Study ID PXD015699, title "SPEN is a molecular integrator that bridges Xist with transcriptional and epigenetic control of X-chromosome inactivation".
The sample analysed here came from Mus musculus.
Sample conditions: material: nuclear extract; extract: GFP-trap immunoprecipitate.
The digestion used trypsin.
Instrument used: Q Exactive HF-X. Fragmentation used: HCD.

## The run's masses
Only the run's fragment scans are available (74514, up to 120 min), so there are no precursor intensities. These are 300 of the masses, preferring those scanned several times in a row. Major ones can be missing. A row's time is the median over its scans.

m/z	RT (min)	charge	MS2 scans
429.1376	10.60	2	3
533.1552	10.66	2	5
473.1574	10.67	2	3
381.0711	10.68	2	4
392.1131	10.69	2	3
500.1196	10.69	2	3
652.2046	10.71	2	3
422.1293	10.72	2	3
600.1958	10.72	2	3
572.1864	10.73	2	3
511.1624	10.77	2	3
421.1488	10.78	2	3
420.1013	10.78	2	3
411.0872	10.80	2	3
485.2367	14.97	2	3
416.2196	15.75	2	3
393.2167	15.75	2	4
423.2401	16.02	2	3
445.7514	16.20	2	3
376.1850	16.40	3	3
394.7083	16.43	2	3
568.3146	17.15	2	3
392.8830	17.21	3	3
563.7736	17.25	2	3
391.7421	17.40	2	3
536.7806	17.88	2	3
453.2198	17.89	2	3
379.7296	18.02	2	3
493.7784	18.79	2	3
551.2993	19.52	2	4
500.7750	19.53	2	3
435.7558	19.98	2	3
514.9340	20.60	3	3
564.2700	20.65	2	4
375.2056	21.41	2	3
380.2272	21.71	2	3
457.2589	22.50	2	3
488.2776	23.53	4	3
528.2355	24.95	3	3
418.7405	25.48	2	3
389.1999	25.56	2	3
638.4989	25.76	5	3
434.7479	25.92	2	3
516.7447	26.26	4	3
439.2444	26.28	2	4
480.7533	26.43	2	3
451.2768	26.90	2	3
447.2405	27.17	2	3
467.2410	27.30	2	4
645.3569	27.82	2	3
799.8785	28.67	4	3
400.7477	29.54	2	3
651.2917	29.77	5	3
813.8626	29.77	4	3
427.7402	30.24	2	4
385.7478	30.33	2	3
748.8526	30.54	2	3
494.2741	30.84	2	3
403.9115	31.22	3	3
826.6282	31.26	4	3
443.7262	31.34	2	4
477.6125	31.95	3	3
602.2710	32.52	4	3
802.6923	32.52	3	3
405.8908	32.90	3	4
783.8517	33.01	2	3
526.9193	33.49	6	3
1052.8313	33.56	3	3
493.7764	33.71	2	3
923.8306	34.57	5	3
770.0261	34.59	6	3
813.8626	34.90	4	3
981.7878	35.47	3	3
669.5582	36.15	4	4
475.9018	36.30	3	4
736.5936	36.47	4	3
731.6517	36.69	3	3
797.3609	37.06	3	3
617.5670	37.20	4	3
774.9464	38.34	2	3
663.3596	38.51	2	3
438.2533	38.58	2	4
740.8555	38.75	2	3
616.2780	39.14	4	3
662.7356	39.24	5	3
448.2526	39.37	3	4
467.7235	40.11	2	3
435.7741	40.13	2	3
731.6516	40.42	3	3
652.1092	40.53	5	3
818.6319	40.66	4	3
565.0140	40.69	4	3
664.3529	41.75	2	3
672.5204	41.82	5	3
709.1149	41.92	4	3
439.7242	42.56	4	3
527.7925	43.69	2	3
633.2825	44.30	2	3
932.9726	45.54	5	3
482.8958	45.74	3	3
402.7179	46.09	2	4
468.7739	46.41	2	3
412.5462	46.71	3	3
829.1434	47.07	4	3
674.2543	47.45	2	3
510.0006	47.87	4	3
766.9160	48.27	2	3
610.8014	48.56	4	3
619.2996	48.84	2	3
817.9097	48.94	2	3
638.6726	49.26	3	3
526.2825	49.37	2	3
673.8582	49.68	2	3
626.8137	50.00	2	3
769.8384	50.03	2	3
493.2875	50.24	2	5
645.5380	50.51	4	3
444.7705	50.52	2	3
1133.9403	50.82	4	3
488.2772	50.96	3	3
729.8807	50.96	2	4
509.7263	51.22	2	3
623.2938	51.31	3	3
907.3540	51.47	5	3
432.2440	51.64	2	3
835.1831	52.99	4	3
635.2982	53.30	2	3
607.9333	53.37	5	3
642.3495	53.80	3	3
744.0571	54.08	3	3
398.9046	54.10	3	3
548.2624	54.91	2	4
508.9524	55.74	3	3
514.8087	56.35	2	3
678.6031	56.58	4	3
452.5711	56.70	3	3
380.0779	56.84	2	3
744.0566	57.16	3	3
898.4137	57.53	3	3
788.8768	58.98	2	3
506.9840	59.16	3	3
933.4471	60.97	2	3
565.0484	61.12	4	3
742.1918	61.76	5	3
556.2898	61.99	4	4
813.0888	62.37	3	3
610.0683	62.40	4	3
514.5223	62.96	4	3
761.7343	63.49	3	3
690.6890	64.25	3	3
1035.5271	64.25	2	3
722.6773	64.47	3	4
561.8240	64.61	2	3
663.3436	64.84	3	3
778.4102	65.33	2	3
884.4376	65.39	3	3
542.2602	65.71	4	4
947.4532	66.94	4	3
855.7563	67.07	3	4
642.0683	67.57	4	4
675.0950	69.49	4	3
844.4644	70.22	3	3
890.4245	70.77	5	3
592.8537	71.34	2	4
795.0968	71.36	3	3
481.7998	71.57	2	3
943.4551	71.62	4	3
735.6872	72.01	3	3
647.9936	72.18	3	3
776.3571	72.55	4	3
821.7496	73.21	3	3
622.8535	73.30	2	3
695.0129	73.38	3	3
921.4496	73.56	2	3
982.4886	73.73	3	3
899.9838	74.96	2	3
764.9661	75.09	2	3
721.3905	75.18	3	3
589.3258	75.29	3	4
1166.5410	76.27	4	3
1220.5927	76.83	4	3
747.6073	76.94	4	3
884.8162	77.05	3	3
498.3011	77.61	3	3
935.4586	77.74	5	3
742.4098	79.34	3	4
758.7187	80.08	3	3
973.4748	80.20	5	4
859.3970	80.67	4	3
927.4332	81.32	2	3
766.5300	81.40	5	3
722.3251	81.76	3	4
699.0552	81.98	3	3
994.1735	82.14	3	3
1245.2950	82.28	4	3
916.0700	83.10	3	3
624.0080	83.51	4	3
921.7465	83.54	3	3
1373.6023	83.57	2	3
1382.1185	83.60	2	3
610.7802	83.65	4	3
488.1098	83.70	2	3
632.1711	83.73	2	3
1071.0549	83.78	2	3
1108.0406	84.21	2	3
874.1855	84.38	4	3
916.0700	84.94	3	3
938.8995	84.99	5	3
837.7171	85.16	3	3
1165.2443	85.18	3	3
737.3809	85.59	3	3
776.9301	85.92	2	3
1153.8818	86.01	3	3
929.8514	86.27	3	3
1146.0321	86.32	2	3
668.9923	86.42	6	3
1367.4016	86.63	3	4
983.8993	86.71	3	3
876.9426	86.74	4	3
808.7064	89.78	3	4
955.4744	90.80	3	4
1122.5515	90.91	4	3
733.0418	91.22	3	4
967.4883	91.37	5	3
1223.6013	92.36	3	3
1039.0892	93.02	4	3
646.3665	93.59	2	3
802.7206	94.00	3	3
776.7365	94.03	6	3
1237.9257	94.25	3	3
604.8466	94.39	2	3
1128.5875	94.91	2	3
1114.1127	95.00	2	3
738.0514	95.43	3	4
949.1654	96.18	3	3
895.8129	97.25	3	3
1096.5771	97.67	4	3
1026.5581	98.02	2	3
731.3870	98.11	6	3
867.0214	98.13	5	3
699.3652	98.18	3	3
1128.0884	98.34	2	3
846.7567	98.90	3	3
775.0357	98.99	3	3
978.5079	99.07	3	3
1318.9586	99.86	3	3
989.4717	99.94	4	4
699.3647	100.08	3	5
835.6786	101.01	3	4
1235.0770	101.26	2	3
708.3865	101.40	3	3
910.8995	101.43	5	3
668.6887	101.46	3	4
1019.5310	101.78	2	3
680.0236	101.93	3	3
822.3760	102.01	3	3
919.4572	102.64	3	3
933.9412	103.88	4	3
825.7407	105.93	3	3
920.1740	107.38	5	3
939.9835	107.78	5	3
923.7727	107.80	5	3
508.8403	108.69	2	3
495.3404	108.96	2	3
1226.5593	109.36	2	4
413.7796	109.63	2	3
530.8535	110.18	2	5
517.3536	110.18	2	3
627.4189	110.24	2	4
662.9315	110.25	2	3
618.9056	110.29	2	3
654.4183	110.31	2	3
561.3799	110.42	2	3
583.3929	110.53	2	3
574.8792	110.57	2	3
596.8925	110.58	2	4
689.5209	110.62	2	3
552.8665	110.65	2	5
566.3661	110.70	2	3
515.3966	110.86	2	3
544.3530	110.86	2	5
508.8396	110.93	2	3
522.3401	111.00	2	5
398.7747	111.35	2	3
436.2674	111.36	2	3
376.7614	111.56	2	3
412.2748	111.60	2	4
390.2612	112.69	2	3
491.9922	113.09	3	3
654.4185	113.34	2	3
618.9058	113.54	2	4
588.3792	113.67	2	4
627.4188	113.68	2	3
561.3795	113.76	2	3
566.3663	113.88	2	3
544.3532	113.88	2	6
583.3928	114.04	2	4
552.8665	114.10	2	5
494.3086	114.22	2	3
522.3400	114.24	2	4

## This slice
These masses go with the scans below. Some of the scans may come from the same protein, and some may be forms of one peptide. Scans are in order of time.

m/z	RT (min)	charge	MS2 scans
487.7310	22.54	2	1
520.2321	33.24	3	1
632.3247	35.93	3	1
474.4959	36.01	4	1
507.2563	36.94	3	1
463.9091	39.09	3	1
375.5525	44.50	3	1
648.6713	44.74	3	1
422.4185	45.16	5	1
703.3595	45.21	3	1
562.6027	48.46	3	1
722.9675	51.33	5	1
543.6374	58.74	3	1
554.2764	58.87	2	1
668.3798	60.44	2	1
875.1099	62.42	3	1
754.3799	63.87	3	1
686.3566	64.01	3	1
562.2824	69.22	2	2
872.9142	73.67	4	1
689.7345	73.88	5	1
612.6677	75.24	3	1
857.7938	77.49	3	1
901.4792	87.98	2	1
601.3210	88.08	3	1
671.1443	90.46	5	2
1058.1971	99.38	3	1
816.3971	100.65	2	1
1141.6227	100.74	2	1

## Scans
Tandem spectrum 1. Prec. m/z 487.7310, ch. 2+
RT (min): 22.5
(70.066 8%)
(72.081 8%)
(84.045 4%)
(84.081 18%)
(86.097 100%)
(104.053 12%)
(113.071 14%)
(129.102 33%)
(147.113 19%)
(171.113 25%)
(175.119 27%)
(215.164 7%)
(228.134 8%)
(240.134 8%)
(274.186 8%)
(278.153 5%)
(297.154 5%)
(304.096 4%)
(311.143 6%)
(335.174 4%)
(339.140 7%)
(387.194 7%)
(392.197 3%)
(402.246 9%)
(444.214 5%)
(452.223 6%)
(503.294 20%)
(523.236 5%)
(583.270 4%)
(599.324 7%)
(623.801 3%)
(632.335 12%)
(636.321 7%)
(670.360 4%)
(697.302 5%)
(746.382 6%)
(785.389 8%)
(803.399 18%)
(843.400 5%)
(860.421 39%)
Annotation:
y1 147.113
y2 278.153
y3 392.197
y4 523.236
y5 636.321
y6++ 387.194
y8++ 444.214
b4 339.140
b5 452.223
b6 583.270
b7 697.302
y1-H2O 129.102
imm(K-NH3) 84.081
imm(L/I) 86.097
imm(M) 104.053
Peptide call: SGGHLMNMK
Chance of being right: 99%

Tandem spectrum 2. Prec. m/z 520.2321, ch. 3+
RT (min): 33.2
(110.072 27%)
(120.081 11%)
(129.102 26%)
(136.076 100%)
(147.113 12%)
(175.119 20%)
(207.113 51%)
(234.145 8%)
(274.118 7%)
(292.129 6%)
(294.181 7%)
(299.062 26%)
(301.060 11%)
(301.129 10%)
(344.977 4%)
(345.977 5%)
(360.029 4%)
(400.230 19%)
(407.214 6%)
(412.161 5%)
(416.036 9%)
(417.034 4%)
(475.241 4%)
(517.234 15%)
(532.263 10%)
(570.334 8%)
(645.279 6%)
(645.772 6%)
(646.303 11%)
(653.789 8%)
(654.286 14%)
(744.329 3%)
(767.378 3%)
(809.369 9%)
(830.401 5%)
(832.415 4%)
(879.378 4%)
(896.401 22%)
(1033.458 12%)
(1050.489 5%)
Annotation:
y1 175.119
y3 475.241
y4 532.263
y5 646.303
y6 809.369
y7 896.401
y8 1033.458
y8++ 517.234
y11++ 744.329
y7-NH3 879.378
y10-H2O++ 653.789
y10-NH3++ 654.286
b5-H2O 645.279
a2 207.113
internal-YQ 292.129
internal-YH 301.129
imm(H) 110.072
imm(Y) 136.076
Peptide call: AYQYHSYNGWNR
Chance of being right: 99%

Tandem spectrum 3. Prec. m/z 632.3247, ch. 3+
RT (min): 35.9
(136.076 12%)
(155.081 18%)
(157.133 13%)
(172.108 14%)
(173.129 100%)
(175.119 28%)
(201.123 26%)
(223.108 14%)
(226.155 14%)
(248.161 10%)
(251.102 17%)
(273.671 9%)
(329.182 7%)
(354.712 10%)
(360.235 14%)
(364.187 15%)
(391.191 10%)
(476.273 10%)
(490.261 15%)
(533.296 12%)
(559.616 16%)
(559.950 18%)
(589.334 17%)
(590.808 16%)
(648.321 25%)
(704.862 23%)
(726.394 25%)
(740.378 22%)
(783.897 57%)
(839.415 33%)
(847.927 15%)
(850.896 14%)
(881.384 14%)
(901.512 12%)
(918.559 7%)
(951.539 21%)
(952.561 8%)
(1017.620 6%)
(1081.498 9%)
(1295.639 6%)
Annotation:
y1 175.119
y3 391.191
y4 490.261
y5 589.334
y6 726.394
y8 951.539
y8++ 476.273
y9++ 533.296
y10++ 590.808
y11 1295.639
y11++ 648.321
y12++ 704.862
y13++ 740.378
y14++ 783.897
y15++ 847.927
b2 201.123
b3 329.182
y15-NH3++ 839.415
a2 173.129
internal-PK 226.155
Peptide call: SLQSALDDNPKHVVSER
Chance of being right: 99%

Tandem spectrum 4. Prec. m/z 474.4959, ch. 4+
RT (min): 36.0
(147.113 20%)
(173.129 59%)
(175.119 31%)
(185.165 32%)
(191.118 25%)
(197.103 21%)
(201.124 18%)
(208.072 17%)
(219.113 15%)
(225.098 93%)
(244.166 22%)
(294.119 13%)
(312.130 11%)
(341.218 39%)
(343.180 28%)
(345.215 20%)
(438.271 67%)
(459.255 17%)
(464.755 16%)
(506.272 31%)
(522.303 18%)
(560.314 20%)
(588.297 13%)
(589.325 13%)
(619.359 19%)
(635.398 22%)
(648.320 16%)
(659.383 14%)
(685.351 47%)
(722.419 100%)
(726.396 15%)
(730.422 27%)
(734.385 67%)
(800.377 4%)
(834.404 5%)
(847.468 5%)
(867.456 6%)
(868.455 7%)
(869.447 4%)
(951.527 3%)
Same neutral mass as scan 3, in a different charge state and at about the same time. Shared peaks include that scan's b2, y1, y5, y6, y8 and y11++.
Annotation:
y1 175.119
y5 589.325
y6 726.396
y8 951.527
y11++ 648.320
b2 201.124
a2 173.129
Peptide call: SLQSALDDNPKHVVSER
Chance of being right: 90%

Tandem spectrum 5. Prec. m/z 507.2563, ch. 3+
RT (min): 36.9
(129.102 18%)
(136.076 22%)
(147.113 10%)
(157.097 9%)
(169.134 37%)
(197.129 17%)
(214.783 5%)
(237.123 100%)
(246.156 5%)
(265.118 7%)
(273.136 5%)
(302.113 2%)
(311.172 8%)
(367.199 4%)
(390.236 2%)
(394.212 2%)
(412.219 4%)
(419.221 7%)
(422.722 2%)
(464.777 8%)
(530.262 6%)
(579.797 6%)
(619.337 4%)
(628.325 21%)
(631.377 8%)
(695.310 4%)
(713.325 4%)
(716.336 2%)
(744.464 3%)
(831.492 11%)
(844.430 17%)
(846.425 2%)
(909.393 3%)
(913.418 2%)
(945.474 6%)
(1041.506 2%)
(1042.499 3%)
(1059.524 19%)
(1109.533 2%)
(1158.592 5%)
Annotation:
y1 147.113
y6 844.430
y6++ 422.722
y7 945.474
y8 1059.524
y8++ 530.262
y9 1158.592
y9++ 579.797
y10++ 628.325
y10+++ 419.221
b2 265.118
y1-H2O 129.102
y8-NH3 1042.499
b9-NH3 1041.506
a2 237.123
internal-PV-CO 169.134
internal-PV 197.129
internal-PVN 311.172
internal-PVNT 412.219
imm(Y) 136.076
Peptide call: TYPVNTPERWEK
Chance of being right: 99%

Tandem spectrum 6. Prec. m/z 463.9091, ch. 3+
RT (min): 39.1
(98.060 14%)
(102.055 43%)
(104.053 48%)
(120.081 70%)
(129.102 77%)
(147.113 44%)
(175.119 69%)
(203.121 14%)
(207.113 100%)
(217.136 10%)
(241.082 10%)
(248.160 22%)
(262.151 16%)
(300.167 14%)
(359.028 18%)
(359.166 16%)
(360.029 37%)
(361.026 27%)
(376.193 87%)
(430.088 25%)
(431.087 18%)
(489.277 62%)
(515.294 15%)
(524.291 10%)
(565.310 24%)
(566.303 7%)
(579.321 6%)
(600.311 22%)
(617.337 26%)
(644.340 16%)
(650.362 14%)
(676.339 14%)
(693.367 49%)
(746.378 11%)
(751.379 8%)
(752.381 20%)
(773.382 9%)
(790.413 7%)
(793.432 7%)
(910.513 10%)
Annotation:
y1 175.119
y2 262.151
y3 376.193
y4 489.277
y5 617.337
y6 746.378
b4 515.294
b5 644.340
b6 773.382
y3-NH3 359.166
y5-NH3 600.311
y5-H2O++ 300.167
imm(E) 102.055
Peptide call: KSIWEEQINSR
Chance of being right: 99%

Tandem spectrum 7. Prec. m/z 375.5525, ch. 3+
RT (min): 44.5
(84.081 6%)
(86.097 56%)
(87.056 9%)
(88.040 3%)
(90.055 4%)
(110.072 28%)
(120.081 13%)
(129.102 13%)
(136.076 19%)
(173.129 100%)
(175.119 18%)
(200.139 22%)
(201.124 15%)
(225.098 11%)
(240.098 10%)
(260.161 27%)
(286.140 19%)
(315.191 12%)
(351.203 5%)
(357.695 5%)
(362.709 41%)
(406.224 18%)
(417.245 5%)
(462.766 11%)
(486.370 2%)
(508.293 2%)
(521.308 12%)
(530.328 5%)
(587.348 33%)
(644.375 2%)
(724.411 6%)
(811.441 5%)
Annotation:
y1 175.119
y3 417.245
y4 530.328
y5 587.348
y6 724.411
y6++ 362.709
y7 811.441
y7++ 406.224
y8++ 462.766
b2 201.124
a2 173.129
internal-SH 225.098
imm(L/I) 86.097
imm(H) 110.072
Peptide call: SLLSHGLLER
Chance of being right: 99%

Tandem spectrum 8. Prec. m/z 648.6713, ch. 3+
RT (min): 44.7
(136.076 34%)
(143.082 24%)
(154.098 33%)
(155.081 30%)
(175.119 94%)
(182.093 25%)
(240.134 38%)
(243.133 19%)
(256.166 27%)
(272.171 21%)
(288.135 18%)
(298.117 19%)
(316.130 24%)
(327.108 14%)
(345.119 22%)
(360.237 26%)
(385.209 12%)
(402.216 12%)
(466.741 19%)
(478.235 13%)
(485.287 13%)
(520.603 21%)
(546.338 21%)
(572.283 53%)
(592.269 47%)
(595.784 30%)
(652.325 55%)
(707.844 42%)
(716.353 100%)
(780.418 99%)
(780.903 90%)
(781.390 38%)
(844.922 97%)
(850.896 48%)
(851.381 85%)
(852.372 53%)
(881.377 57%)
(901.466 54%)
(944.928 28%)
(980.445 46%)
Annotation:
y1 175.119
y7++ 466.741
y9++ 595.784
y10++ 652.325
y11++ 716.353
y13++ 844.922
y14++ 901.466
b2 143.082
b3 256.166
b4 385.209
y11-NH3++ 707.844
Peptide call: AALEKQIEEVNEQMRR
Chance of being right: 99%

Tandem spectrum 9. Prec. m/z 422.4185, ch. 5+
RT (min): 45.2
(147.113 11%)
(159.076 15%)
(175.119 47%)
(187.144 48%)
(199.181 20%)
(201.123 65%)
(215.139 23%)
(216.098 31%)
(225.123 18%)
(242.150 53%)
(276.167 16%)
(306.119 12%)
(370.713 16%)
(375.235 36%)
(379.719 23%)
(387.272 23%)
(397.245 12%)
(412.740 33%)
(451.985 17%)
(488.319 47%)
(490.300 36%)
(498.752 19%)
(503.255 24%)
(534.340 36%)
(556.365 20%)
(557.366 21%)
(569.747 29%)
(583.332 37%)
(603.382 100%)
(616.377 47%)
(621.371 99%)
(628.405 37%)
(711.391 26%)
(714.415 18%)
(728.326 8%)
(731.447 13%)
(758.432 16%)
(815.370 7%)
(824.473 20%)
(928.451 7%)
Annotation:
y1 175.119
y3 387.272
y4 534.340
y5 621.371
y6 758.432
y6++ 379.719
y6-H2O++ 370.713
Peptide call: VGEHNGGRDLDSLHSFVLR
Chance of being right: 90%
Further peaks fit a co-eluting peptide: TNLLLQAHLSR (3+), giving b2 216.098, y3 375.235, y5 583.332, y6 711.391, y7 824.473

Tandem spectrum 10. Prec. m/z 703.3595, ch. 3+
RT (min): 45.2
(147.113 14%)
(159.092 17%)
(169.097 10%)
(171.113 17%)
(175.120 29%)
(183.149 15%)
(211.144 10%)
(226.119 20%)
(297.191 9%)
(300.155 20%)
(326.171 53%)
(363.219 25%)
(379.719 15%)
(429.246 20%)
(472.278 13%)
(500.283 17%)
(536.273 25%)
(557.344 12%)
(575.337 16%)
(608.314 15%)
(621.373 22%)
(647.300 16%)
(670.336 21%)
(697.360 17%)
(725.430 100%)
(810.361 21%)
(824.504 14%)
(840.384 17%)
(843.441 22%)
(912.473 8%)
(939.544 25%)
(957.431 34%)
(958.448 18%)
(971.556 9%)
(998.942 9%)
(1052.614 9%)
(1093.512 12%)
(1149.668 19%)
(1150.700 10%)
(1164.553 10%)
The same neutral mass as scan 9, at another charge and at about the same time. Shared peaks include scan 9's y1, y5 and y6++.
Annotation:
y1 175.120
y5 621.373
y6++ 379.719
y15++ 843.441
y16+++ 608.314
y18+++ 670.336
p-H2O+++ 697.360
Peptide call: VGEHNGGRDLDSLHSFVLR
Chance of being right: 60%
Further peaks fit a co-eluting peptide: TSDKNTYFPLDVPAKGPQK (3+), giving y1 147.113, y4 429.246, y5 557.344, b6 647.300, y7 725.430, b7 810.361, y8 824.504, b8 957.431, y10 1052.614, y11 1149.668

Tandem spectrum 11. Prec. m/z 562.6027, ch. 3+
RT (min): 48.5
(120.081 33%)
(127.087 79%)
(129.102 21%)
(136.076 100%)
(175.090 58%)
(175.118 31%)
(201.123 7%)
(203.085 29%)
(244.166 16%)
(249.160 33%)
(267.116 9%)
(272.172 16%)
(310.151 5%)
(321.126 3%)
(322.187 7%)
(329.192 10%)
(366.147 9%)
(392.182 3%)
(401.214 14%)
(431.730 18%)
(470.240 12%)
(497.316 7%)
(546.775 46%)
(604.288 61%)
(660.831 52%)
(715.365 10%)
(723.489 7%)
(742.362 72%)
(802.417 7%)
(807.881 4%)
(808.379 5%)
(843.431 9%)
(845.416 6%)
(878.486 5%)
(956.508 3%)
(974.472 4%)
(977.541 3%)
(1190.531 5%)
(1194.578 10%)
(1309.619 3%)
Annotation:
y1 175.118
y3 401.214
y7++ 431.730
y9++ 546.775
y10++ 604.288
y11++ 660.831
y12++ 742.362
y13++ 807.881
b2 203.085
b3 366.147
y8-NH3 974.472
a2 175.090
internal-YID 392.182
imm(F) 120.081
imm(Y) 136.076
y13++ M+1 808.379
Peptide call: AMYIDTEGTFRPER
Chance of being right: 99%

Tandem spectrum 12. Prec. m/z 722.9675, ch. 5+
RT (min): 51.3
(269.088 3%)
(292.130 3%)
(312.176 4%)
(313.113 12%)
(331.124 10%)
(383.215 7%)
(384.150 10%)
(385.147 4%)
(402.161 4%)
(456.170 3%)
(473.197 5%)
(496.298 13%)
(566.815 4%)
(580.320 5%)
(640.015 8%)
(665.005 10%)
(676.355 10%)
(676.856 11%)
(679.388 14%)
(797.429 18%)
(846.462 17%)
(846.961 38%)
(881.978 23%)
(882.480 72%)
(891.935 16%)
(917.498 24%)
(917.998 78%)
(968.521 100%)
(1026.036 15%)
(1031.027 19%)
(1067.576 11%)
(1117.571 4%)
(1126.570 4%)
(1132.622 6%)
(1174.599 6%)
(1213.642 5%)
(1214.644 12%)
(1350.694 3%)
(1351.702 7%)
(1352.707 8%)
Annotation: none
Peptide call: no reliable match
Seems to contain ions of: NDTAAVQLHFVSGNNVLAHR (3+), giving y2 312.176, b3 331.124, y3 383.215, b4 402.161, b5 473.197, y4 496.298, y11 1213.642, y12 1350.694

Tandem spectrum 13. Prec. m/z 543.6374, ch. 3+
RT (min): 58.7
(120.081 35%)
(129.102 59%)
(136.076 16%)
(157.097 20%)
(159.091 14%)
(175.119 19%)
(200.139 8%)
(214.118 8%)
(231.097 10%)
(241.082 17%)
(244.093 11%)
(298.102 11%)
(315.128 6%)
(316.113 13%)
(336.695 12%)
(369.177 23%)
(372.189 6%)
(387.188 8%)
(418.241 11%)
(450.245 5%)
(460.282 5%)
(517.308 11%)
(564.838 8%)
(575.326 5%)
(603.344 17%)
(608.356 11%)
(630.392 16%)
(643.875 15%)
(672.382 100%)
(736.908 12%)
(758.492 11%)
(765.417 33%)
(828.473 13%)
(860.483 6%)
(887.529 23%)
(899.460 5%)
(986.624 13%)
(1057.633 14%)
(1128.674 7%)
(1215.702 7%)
Annotation:
y1 175.119
y4 418.241
y5 517.308
y6 630.392
y7 758.492
y8 887.529
y10 1057.633
y11 1128.674
y11++ 564.838
y12 1215.702
y12++ 608.356
y13++ 643.875
y15++ 736.908
y16++ 765.417
b2 157.097
b3 214.118
a2 129.102
internal-GGE 244.093
internal-GGEA 315.128
Peptide call: VGGEASAAVEKLVSGVR
Chance of being right: 99%

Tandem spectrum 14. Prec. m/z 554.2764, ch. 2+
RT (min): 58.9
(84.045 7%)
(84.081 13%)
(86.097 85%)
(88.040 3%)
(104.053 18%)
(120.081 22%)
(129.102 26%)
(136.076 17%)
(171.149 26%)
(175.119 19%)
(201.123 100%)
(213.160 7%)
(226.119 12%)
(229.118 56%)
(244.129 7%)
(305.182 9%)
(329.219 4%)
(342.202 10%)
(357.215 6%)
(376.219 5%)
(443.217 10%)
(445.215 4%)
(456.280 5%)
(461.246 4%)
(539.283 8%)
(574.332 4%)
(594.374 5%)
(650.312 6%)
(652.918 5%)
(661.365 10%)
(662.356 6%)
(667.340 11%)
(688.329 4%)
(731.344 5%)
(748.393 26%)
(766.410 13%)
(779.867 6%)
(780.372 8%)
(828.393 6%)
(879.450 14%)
Annotation:
y1 175.119
y4 461.246
y5 574.332
y6 661.365
y7 748.393
b2 229.118
a1 88.040
a2 201.123
imm(Q-NH3) 84.045
imm(L/I) 86.097
imm(M) 104.053
Peptide call: DLMSSLQSAR
Chance of being right: 99%

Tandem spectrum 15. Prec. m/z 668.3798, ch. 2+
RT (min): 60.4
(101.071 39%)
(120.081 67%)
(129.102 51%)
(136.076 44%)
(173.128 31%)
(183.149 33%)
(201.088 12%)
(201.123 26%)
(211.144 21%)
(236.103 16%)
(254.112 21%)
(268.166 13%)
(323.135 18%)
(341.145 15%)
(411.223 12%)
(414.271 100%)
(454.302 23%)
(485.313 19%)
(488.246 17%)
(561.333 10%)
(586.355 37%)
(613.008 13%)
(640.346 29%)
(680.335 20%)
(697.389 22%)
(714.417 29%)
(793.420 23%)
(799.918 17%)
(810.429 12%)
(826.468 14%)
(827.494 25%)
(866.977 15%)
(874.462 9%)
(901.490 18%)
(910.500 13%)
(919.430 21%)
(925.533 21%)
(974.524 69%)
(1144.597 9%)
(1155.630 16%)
Annotation:
y4 454.302
y8 826.468
y9 925.533
y11++ 561.333
b4 411.223
y1-H2O 129.102
Peptide call: VDPVVDVASPPLK
Chance of being right: 90%
Further peaks fit a co-eluting peptide: LSAEAAHLPHLRPLPESQPSSSPLLQTAPGIK (5+), giving b2 201.123, y4 414.271, y6 586.355, b7 680.335, y7 714.417, b8 793.420, y8 827.494

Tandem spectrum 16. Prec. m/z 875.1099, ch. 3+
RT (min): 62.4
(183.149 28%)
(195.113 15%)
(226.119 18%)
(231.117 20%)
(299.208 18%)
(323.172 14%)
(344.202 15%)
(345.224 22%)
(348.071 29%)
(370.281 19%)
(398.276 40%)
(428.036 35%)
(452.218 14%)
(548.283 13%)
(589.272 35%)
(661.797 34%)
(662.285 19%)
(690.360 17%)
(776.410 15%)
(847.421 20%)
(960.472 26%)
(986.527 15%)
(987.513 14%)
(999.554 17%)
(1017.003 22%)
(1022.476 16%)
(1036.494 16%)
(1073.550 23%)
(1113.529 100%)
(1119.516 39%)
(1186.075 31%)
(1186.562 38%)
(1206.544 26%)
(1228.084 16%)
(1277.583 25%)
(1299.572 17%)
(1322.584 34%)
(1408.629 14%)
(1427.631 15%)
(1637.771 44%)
Annotation:
y7 1022.476
y9 1299.572
y10 1427.631
y12 1637.771
y16++ 1036.494
y18++ 1113.529
b3 299.208
b4 398.276
b10 986.527
a4 370.281
internal-GPA 226.119
internal-PGPA 323.172
internal-PGPAEH 589.272
Peptide call: KAVVPGPAEHPLQYNYTFWYSR
Chance of being right: 90%

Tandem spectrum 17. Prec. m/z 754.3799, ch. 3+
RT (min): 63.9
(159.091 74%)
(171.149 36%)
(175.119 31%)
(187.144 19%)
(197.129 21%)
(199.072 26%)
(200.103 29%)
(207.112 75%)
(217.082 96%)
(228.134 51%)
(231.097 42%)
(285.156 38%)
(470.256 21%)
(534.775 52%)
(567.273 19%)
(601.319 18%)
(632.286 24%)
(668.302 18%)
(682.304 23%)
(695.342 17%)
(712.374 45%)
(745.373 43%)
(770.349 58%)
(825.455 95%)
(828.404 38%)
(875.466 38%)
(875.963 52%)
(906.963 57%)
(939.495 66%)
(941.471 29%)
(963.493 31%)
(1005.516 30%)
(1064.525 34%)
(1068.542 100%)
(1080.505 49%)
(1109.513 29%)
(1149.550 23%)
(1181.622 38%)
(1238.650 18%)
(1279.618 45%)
Annotation:
y10 1080.505
b3 200.103
b8 712.374
b9 825.455
b10 939.495
b10++ 470.256
b11 1068.542
b11++ 534.775
b12 1181.622
b13 1238.650
b18++ 906.963
b19++ 963.493
y2-H2O 217.082
b8-NH3 695.342
b20-NH3++ 1005.516
internal-LN 228.134
internal-TE 231.097
Peptide call: AGAAGRDLLNELGSTKEELTES
Chance of being right: 90%

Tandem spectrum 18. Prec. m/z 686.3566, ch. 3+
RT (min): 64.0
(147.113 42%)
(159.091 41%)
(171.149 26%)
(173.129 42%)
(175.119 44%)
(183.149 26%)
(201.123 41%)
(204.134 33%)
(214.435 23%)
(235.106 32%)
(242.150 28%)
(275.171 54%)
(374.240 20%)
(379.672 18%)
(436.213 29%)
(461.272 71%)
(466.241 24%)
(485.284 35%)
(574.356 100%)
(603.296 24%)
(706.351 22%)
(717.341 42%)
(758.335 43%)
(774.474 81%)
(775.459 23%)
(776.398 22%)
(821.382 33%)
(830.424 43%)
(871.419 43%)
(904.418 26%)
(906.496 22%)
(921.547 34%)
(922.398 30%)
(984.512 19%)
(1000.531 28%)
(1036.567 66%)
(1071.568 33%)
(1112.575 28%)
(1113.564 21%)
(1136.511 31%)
Annotation:
y1 147.113
y2 204.134
y3 275.171
y4 374.240
y5 461.272
y6 574.356
y8 774.474
y9 921.547
y10 1036.567
b7 706.351
b8 821.382
b9-H2O 904.418
internal-TV-CO 173.129
internal-TV 201.123
internal-FS 235.106
Peptide call: FKGSSQADTVDFSIISVAGK
Chance of being right: 99%

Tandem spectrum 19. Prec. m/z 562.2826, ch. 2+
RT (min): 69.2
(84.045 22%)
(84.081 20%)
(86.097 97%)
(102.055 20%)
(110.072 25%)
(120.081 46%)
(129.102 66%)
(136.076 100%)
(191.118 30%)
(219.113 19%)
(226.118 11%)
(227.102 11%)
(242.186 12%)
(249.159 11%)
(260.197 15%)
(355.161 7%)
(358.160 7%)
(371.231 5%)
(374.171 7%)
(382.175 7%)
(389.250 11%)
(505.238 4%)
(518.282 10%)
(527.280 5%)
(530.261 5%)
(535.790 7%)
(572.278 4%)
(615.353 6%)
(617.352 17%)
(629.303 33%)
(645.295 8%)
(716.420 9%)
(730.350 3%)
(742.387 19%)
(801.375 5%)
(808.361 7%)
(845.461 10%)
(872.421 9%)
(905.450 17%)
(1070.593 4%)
Annotation:
y4 572.278
y5 629.303
y6 742.387
y7 905.450
b2 219.113
b3 382.175
a2 191.118
imm(L/I) 86.097
imm(F) 120.081
imm(Y) 136.076
Peptide call: AFYLGYFSR
Chance of being right: 99%

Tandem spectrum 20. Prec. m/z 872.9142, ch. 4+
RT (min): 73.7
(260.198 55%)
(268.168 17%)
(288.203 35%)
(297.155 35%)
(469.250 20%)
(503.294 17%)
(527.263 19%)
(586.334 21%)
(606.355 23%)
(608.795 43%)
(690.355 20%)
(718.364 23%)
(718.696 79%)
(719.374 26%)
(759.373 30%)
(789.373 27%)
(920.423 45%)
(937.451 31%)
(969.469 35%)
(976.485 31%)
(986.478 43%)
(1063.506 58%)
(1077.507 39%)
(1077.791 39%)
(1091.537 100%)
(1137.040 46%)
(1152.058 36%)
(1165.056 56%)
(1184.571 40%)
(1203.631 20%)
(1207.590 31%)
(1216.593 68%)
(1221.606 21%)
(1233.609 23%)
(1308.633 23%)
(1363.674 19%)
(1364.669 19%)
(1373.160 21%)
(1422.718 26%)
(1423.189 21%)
Annotation:
y2 260.198
y5 690.355
y10 1216.593
y10++ 608.795
y11 1363.674
b13++ 789.373
b16++ 969.469
b18++ 1063.506
b19++ 1137.040
y11 M+1 1364.669
Peptide call: TSNPYHHDQLDRIFNVMGFPADKDWEDIK
Chance of being right: 60%

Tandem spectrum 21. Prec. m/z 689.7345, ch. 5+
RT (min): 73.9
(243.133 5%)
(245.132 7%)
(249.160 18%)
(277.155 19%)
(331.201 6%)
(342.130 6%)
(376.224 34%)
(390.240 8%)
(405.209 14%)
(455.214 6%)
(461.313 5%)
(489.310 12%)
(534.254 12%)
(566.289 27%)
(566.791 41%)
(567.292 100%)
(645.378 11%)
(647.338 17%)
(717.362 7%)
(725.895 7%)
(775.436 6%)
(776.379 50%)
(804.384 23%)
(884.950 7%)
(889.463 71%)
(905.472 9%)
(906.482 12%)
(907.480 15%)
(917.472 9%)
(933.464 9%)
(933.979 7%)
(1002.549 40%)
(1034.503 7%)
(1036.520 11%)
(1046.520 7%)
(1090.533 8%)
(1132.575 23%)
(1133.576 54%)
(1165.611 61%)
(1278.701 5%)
Annotation: none
Peptide call: no confident match

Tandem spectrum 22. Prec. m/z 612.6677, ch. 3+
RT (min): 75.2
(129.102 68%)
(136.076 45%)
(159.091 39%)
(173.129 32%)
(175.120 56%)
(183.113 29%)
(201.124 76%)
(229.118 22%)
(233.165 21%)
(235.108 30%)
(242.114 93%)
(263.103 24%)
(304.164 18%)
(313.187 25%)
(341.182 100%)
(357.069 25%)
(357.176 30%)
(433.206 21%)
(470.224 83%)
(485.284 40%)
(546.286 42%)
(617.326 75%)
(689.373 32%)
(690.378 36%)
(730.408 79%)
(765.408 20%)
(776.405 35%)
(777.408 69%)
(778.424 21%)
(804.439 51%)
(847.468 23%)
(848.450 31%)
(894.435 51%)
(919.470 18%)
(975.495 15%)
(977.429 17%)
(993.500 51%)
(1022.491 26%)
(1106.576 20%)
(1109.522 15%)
Annotation:
y1 175.120
y2 304.164
y3 433.206
y4 546.286
y5 617.326
y6 730.408
y14++ 804.439
b2 229.118
b8 894.435
b9 993.500
b10 1106.576
b9-H2O 975.495
a2 201.124
Peptide call: EVPRAPEDVILALEER
Chance of being right: 99%

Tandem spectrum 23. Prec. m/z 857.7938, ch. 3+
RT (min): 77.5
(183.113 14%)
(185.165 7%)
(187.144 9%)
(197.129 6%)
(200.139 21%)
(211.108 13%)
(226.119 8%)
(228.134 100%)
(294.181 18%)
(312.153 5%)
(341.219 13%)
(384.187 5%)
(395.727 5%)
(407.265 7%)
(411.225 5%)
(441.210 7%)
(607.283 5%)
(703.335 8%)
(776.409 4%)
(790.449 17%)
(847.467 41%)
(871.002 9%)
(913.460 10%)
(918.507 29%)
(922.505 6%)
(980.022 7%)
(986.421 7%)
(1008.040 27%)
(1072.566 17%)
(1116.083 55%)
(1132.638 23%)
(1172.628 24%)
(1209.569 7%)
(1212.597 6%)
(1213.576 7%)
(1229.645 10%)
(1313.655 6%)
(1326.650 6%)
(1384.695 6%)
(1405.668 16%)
Annotation:
y2 294.181
y3 407.265
y7 790.449
y7++ 395.727
y8 847.467
y9 918.507
y11 1132.638
y16++ 871.002
y17++ 922.505
y19++ 1008.040
y20++ 1072.566
y21++ 1116.083
y22++ 1172.628
y23++ 1229.645
b2 228.134
b3 341.219
b11 1213.576
b11++ 607.283
b12 1326.650
b2-NH3 211.108
b4-NH3 411.225
a2 200.139
internal-AGP 226.119
internal-PTNA 384.187
Peptide call: INISEGNCPERIITLAGPTNAIFK
Chance of being right: 99%

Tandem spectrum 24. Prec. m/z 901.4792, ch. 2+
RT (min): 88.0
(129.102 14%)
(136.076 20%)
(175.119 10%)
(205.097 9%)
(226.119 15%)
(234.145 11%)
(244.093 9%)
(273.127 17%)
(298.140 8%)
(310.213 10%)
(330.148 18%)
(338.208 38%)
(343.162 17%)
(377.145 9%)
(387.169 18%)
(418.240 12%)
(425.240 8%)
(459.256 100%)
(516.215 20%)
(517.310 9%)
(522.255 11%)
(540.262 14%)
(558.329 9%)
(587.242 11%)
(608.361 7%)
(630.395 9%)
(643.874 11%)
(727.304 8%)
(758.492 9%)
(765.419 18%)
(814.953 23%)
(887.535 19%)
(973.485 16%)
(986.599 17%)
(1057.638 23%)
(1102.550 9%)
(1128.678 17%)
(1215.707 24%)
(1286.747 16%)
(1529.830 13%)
Relative to scan 13, the neutral mass is about 173.05 Da heavier. The peaks in common include that scan's y7, y8, y10, y11, y12, y12++, y13++ and y16++. Shifted by that mass: that scan's b2 to 330.148 (b3 here), b3 to 387.169 (b4 here).
Annotation:
y1 175.119
y4 418.240
y5 517.310
y6 630.395
y7 758.492
y8 887.535
y9 986.599
y10 1057.638
y11 1128.678
y12 1215.707
y12++ 608.361
y13 1286.747
y13++ 643.874
y16 1529.830
y16++ 765.419
y17++ 814.953
b2 273.127
b3 330.148
b4 387.169
b5 516.215
b6 587.242
b8-H2O 727.304
internal-GGE 244.093
internal-VGGE 343.162
Peptide call: (ac)-MVGGEASAAVEKLVSGVR
Chance of being right: 99%

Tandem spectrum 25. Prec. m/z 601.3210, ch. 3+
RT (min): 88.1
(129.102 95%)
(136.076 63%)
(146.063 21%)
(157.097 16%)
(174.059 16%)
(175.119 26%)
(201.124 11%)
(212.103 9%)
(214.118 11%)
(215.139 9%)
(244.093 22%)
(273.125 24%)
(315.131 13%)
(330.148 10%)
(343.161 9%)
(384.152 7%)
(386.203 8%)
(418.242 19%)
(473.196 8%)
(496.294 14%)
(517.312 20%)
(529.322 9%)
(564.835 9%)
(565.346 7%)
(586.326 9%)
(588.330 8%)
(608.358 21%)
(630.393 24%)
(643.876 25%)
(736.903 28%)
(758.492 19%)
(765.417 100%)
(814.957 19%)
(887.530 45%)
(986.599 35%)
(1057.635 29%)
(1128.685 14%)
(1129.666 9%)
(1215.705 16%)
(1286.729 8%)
The same neutral mass as scan 24, in a different charge state and at about the same time. Shared peaks include scan 24's y10, y11, y12, y12++, y13, y13++, y16++ and y17++.
Annotation:
y1 175.119
y4 418.242
y5 517.312
y6 630.393
y7 758.492
y8 887.530
y9 986.599
y10 1057.635
y10++ 529.322
y11 1128.685
y11++ 564.835
y12 1215.705
y12++ 608.358
y13 1286.729
y13++ 643.876
y15++ 736.903
y16++ 765.417
y17++ 814.957
b1 174.059
b2 273.125
b3 330.148
a1 146.063
internal-VG-CO 129.102
internal-VG 157.097
internal-VGG 214.118
internal-GGE 244.093
internal-GGEA 315.131
internal-VGGE 343.161
Peptide call: (ac)-MVGGEASAAVEKLVSGVR
Chance of being right: 99%

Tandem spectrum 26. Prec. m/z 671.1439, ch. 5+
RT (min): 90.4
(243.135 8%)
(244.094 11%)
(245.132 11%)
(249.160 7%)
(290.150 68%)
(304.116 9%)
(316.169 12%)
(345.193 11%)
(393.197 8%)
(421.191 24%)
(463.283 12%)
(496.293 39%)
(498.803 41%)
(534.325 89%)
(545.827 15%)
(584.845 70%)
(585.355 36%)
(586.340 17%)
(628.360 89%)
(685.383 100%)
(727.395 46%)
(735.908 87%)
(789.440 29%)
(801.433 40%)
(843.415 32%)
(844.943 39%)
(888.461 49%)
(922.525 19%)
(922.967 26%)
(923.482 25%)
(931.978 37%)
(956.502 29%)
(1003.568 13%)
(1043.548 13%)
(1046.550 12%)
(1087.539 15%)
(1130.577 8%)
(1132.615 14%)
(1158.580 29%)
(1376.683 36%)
Annotation:
y8++ 463.283
y9++ 498.803
y10++ 534.325
y11++ 584.845
y12++ 628.360
y13++ 685.383
y14++ 735.908
y15++ 801.433
y16++ 844.943
y17++ 888.461
y18++ 931.978
b3 290.150
b4 421.191
b9 1003.568
b10 1132.615
b12 1376.683
y14-NH3++ 727.395
y18-H2O++ 922.967
a4 393.197
internal-LE 243.135
internal-MI 245.132
internal-AMI 316.169
Peptide call: AFAMIIDKLEEDISSSMTNSTAASRPPVTLR
Chance of being right: 99%

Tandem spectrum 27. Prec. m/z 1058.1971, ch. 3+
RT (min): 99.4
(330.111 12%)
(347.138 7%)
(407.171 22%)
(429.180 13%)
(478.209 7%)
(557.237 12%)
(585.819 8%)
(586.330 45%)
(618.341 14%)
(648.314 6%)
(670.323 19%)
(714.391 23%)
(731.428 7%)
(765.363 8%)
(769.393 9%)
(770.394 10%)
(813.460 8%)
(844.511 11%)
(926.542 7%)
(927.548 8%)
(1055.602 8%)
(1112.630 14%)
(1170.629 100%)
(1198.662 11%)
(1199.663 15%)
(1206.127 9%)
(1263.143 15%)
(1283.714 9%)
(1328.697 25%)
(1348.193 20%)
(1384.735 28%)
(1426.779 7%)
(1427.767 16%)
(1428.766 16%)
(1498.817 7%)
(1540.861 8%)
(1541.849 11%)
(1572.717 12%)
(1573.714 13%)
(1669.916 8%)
Annotation:
y6 618.341
y7 731.428
y8 844.511
y11 1170.629
y11++ 585.819
y12 1283.714
y24++ 1263.143
y26++ 1348.193
b3 407.171
b4 478.209
b6 648.314
y7-NH3 714.391
Peptide call: GYWAGLDASAQTTSHELTIPNDLIGCIIGR
Chance of being right: 90%

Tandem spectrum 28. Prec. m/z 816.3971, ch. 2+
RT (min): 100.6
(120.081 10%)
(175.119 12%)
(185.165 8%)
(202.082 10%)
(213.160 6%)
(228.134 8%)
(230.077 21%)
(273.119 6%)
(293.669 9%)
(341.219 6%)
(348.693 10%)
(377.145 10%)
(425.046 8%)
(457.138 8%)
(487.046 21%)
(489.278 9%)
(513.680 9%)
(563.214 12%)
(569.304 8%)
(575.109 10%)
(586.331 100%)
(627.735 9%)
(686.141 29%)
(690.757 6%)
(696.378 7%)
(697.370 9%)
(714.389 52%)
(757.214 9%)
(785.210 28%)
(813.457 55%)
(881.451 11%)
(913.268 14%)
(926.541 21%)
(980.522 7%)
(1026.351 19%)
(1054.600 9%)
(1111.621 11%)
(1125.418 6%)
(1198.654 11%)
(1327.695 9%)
Annotation:
y1 175.119
y7 881.451
y8 980.522
b2 230.077
b3 377.145
a2 202.082
imm(F) 120.081
Peptide call: DNFFQVFSPVFER
Chance of being right: 90%

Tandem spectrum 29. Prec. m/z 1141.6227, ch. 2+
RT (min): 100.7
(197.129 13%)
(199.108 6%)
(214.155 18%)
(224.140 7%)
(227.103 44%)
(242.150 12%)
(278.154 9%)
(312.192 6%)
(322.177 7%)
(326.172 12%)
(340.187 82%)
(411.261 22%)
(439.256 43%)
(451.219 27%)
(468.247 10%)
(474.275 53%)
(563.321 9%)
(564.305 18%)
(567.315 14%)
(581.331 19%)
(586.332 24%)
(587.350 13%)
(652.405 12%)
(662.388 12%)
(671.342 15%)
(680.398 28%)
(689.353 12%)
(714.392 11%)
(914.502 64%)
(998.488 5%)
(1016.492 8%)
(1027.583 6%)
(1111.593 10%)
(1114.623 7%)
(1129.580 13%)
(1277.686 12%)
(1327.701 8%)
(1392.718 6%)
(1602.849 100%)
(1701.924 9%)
Annotation:
y2 278.154
y4 474.275
y8 914.502
y9 1027.583
y10 1114.623
y11 1277.686
y12 1392.718
y14 1602.849
y15 1701.924
b2 242.150
b4 468.247
b5 581.331
b6 680.398
b2-H2O 224.140
b3-NH3 322.177
b4-NH3 451.219
b5-H2O 563.321
b5-NH3 564.305
b6-H2O 662.388
a2 214.155
a6 652.405
internal-VP 197.129
internal-PT 199.108
internal-PE 227.103
internal-IPT 312.192
internal-PLD 326.172
internal-LPE 340.187
internal-PELV 439.256
internal-PLDYSI 689.353
Peptide call: QLPELVPLDYSIPTEIPVMK
Chance of being right: 75%

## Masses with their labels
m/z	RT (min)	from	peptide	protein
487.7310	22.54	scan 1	SGGHLMNMK	Med1
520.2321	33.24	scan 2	AYQYHSYNGWNR	Dnajc10
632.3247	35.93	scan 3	SLQSALDDNPKHVVSER	Vrk3
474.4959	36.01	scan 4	SLQSALDDNPKHVVSER	Vrk3
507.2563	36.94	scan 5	TYPVNTPERWEK	Dnajc2
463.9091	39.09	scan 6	KSIWEEQINSR	Dnajc10
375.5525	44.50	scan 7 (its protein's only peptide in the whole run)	SLLSHGLLER	Hnrnpll (rests on one peptide)
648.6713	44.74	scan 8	AALEKQIEEVNEQMRR	Dnajc2
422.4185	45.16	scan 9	VGEHNGGRDLDSLHSFVLR	Txndc5
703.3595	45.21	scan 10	VGEHNGGRDLDSLHSFVLR (uncertain)	Txndc5, if the peptide is right
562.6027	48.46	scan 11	AMYIDTEGTFRPER	Rad51
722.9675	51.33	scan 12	unassigned	-
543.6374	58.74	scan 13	VGGEASAAVEKLVSGVR	Cdkn2aipnl
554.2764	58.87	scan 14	DLMSSLQSAR	Brca2
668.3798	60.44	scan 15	VDPVVDVASPPLK	Brca2
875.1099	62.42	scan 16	KAVVPGPAEHPLQYNYTFWYSR	Eif4e2
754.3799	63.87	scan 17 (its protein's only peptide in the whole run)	AGAAGRDLLNELGSTKEELTES	Wdr11 (rests on one peptide)
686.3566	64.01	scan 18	FKGSSQADTVDFSIISVAGK	Med1
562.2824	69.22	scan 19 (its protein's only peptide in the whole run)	AFYLGYFSR	Akap17b (rests on one peptide)
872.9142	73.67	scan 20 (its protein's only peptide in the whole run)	TSNPYHHDQLDRIFNVMGFPADKDWEDIK (uncertain)	Cdk8, if the peptide is right (rests on one peptide)
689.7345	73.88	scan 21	unassigned	-
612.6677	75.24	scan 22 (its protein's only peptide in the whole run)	EVPRAPEDVILALEER	Mettl16 (rests on one peptide)
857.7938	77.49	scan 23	INISEGNCPERIITLAGPTNAIFK	Pcbp2
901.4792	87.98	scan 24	(ac)-MVGGEASAAVEKLVSGVR	Cdkn2aipnl
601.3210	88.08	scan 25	(ac)-MVGGEASAAVEKLVSGVR	Cdkn2aipnl
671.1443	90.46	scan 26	AFAMIIDKLEEDISSSMTNSTAASRPPVTLR	Pcbp2
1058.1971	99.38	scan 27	GYWAGLDASAQTTSHELTIPNDLIGCIIGR	Pcbp2
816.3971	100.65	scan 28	DNFFQVFSPVFER	Dnajc2
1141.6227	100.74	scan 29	QLPELVPLDYSIPTEIPVMK (uncertain)	-

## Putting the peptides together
- Scans 1 and 18: 2 peptides of Mediator of RNA polymerase II transcription subunit 1 (Med1, Q925J9). These scans cover residues 215-223 and 920-939 of its 1575 residues.
- Scans 2 and 6: 2 peptides of DnaJ homolog subfamily C member 10 (Dnajc10, Q9DC23). These scans cover residues 644-655 and 756-766 of its 793 residues.
- Scans 5, 8 and 28: 3 peptides of DnaJ homolog subfamily C member 2 (Dnajc2, P54103). These scans cover residues 176-188, 409-424 and 568-579 of its 621 residues.
- Scans 13, 24 and 25: 2 peptides of CDKN2AIP N-terminal-like protein (Cdkn2aipnl, Q9D211). These scans cover residues 1-18 of its 116 residues.
- Scans 14 and 15: 2 peptides of Breast cancer type 2 susceptibility protein homolog (Brca2, P97929). These scans cover residues 117-129 and 2400-2409 of its 3329 residues.
- Scans 23, 26 and 27: 3 peptides of Poly(rC)-binding protein 2 (Pcbp2, Q61990). These scans cover residues 47-101 and 273-302 of its 362 residues.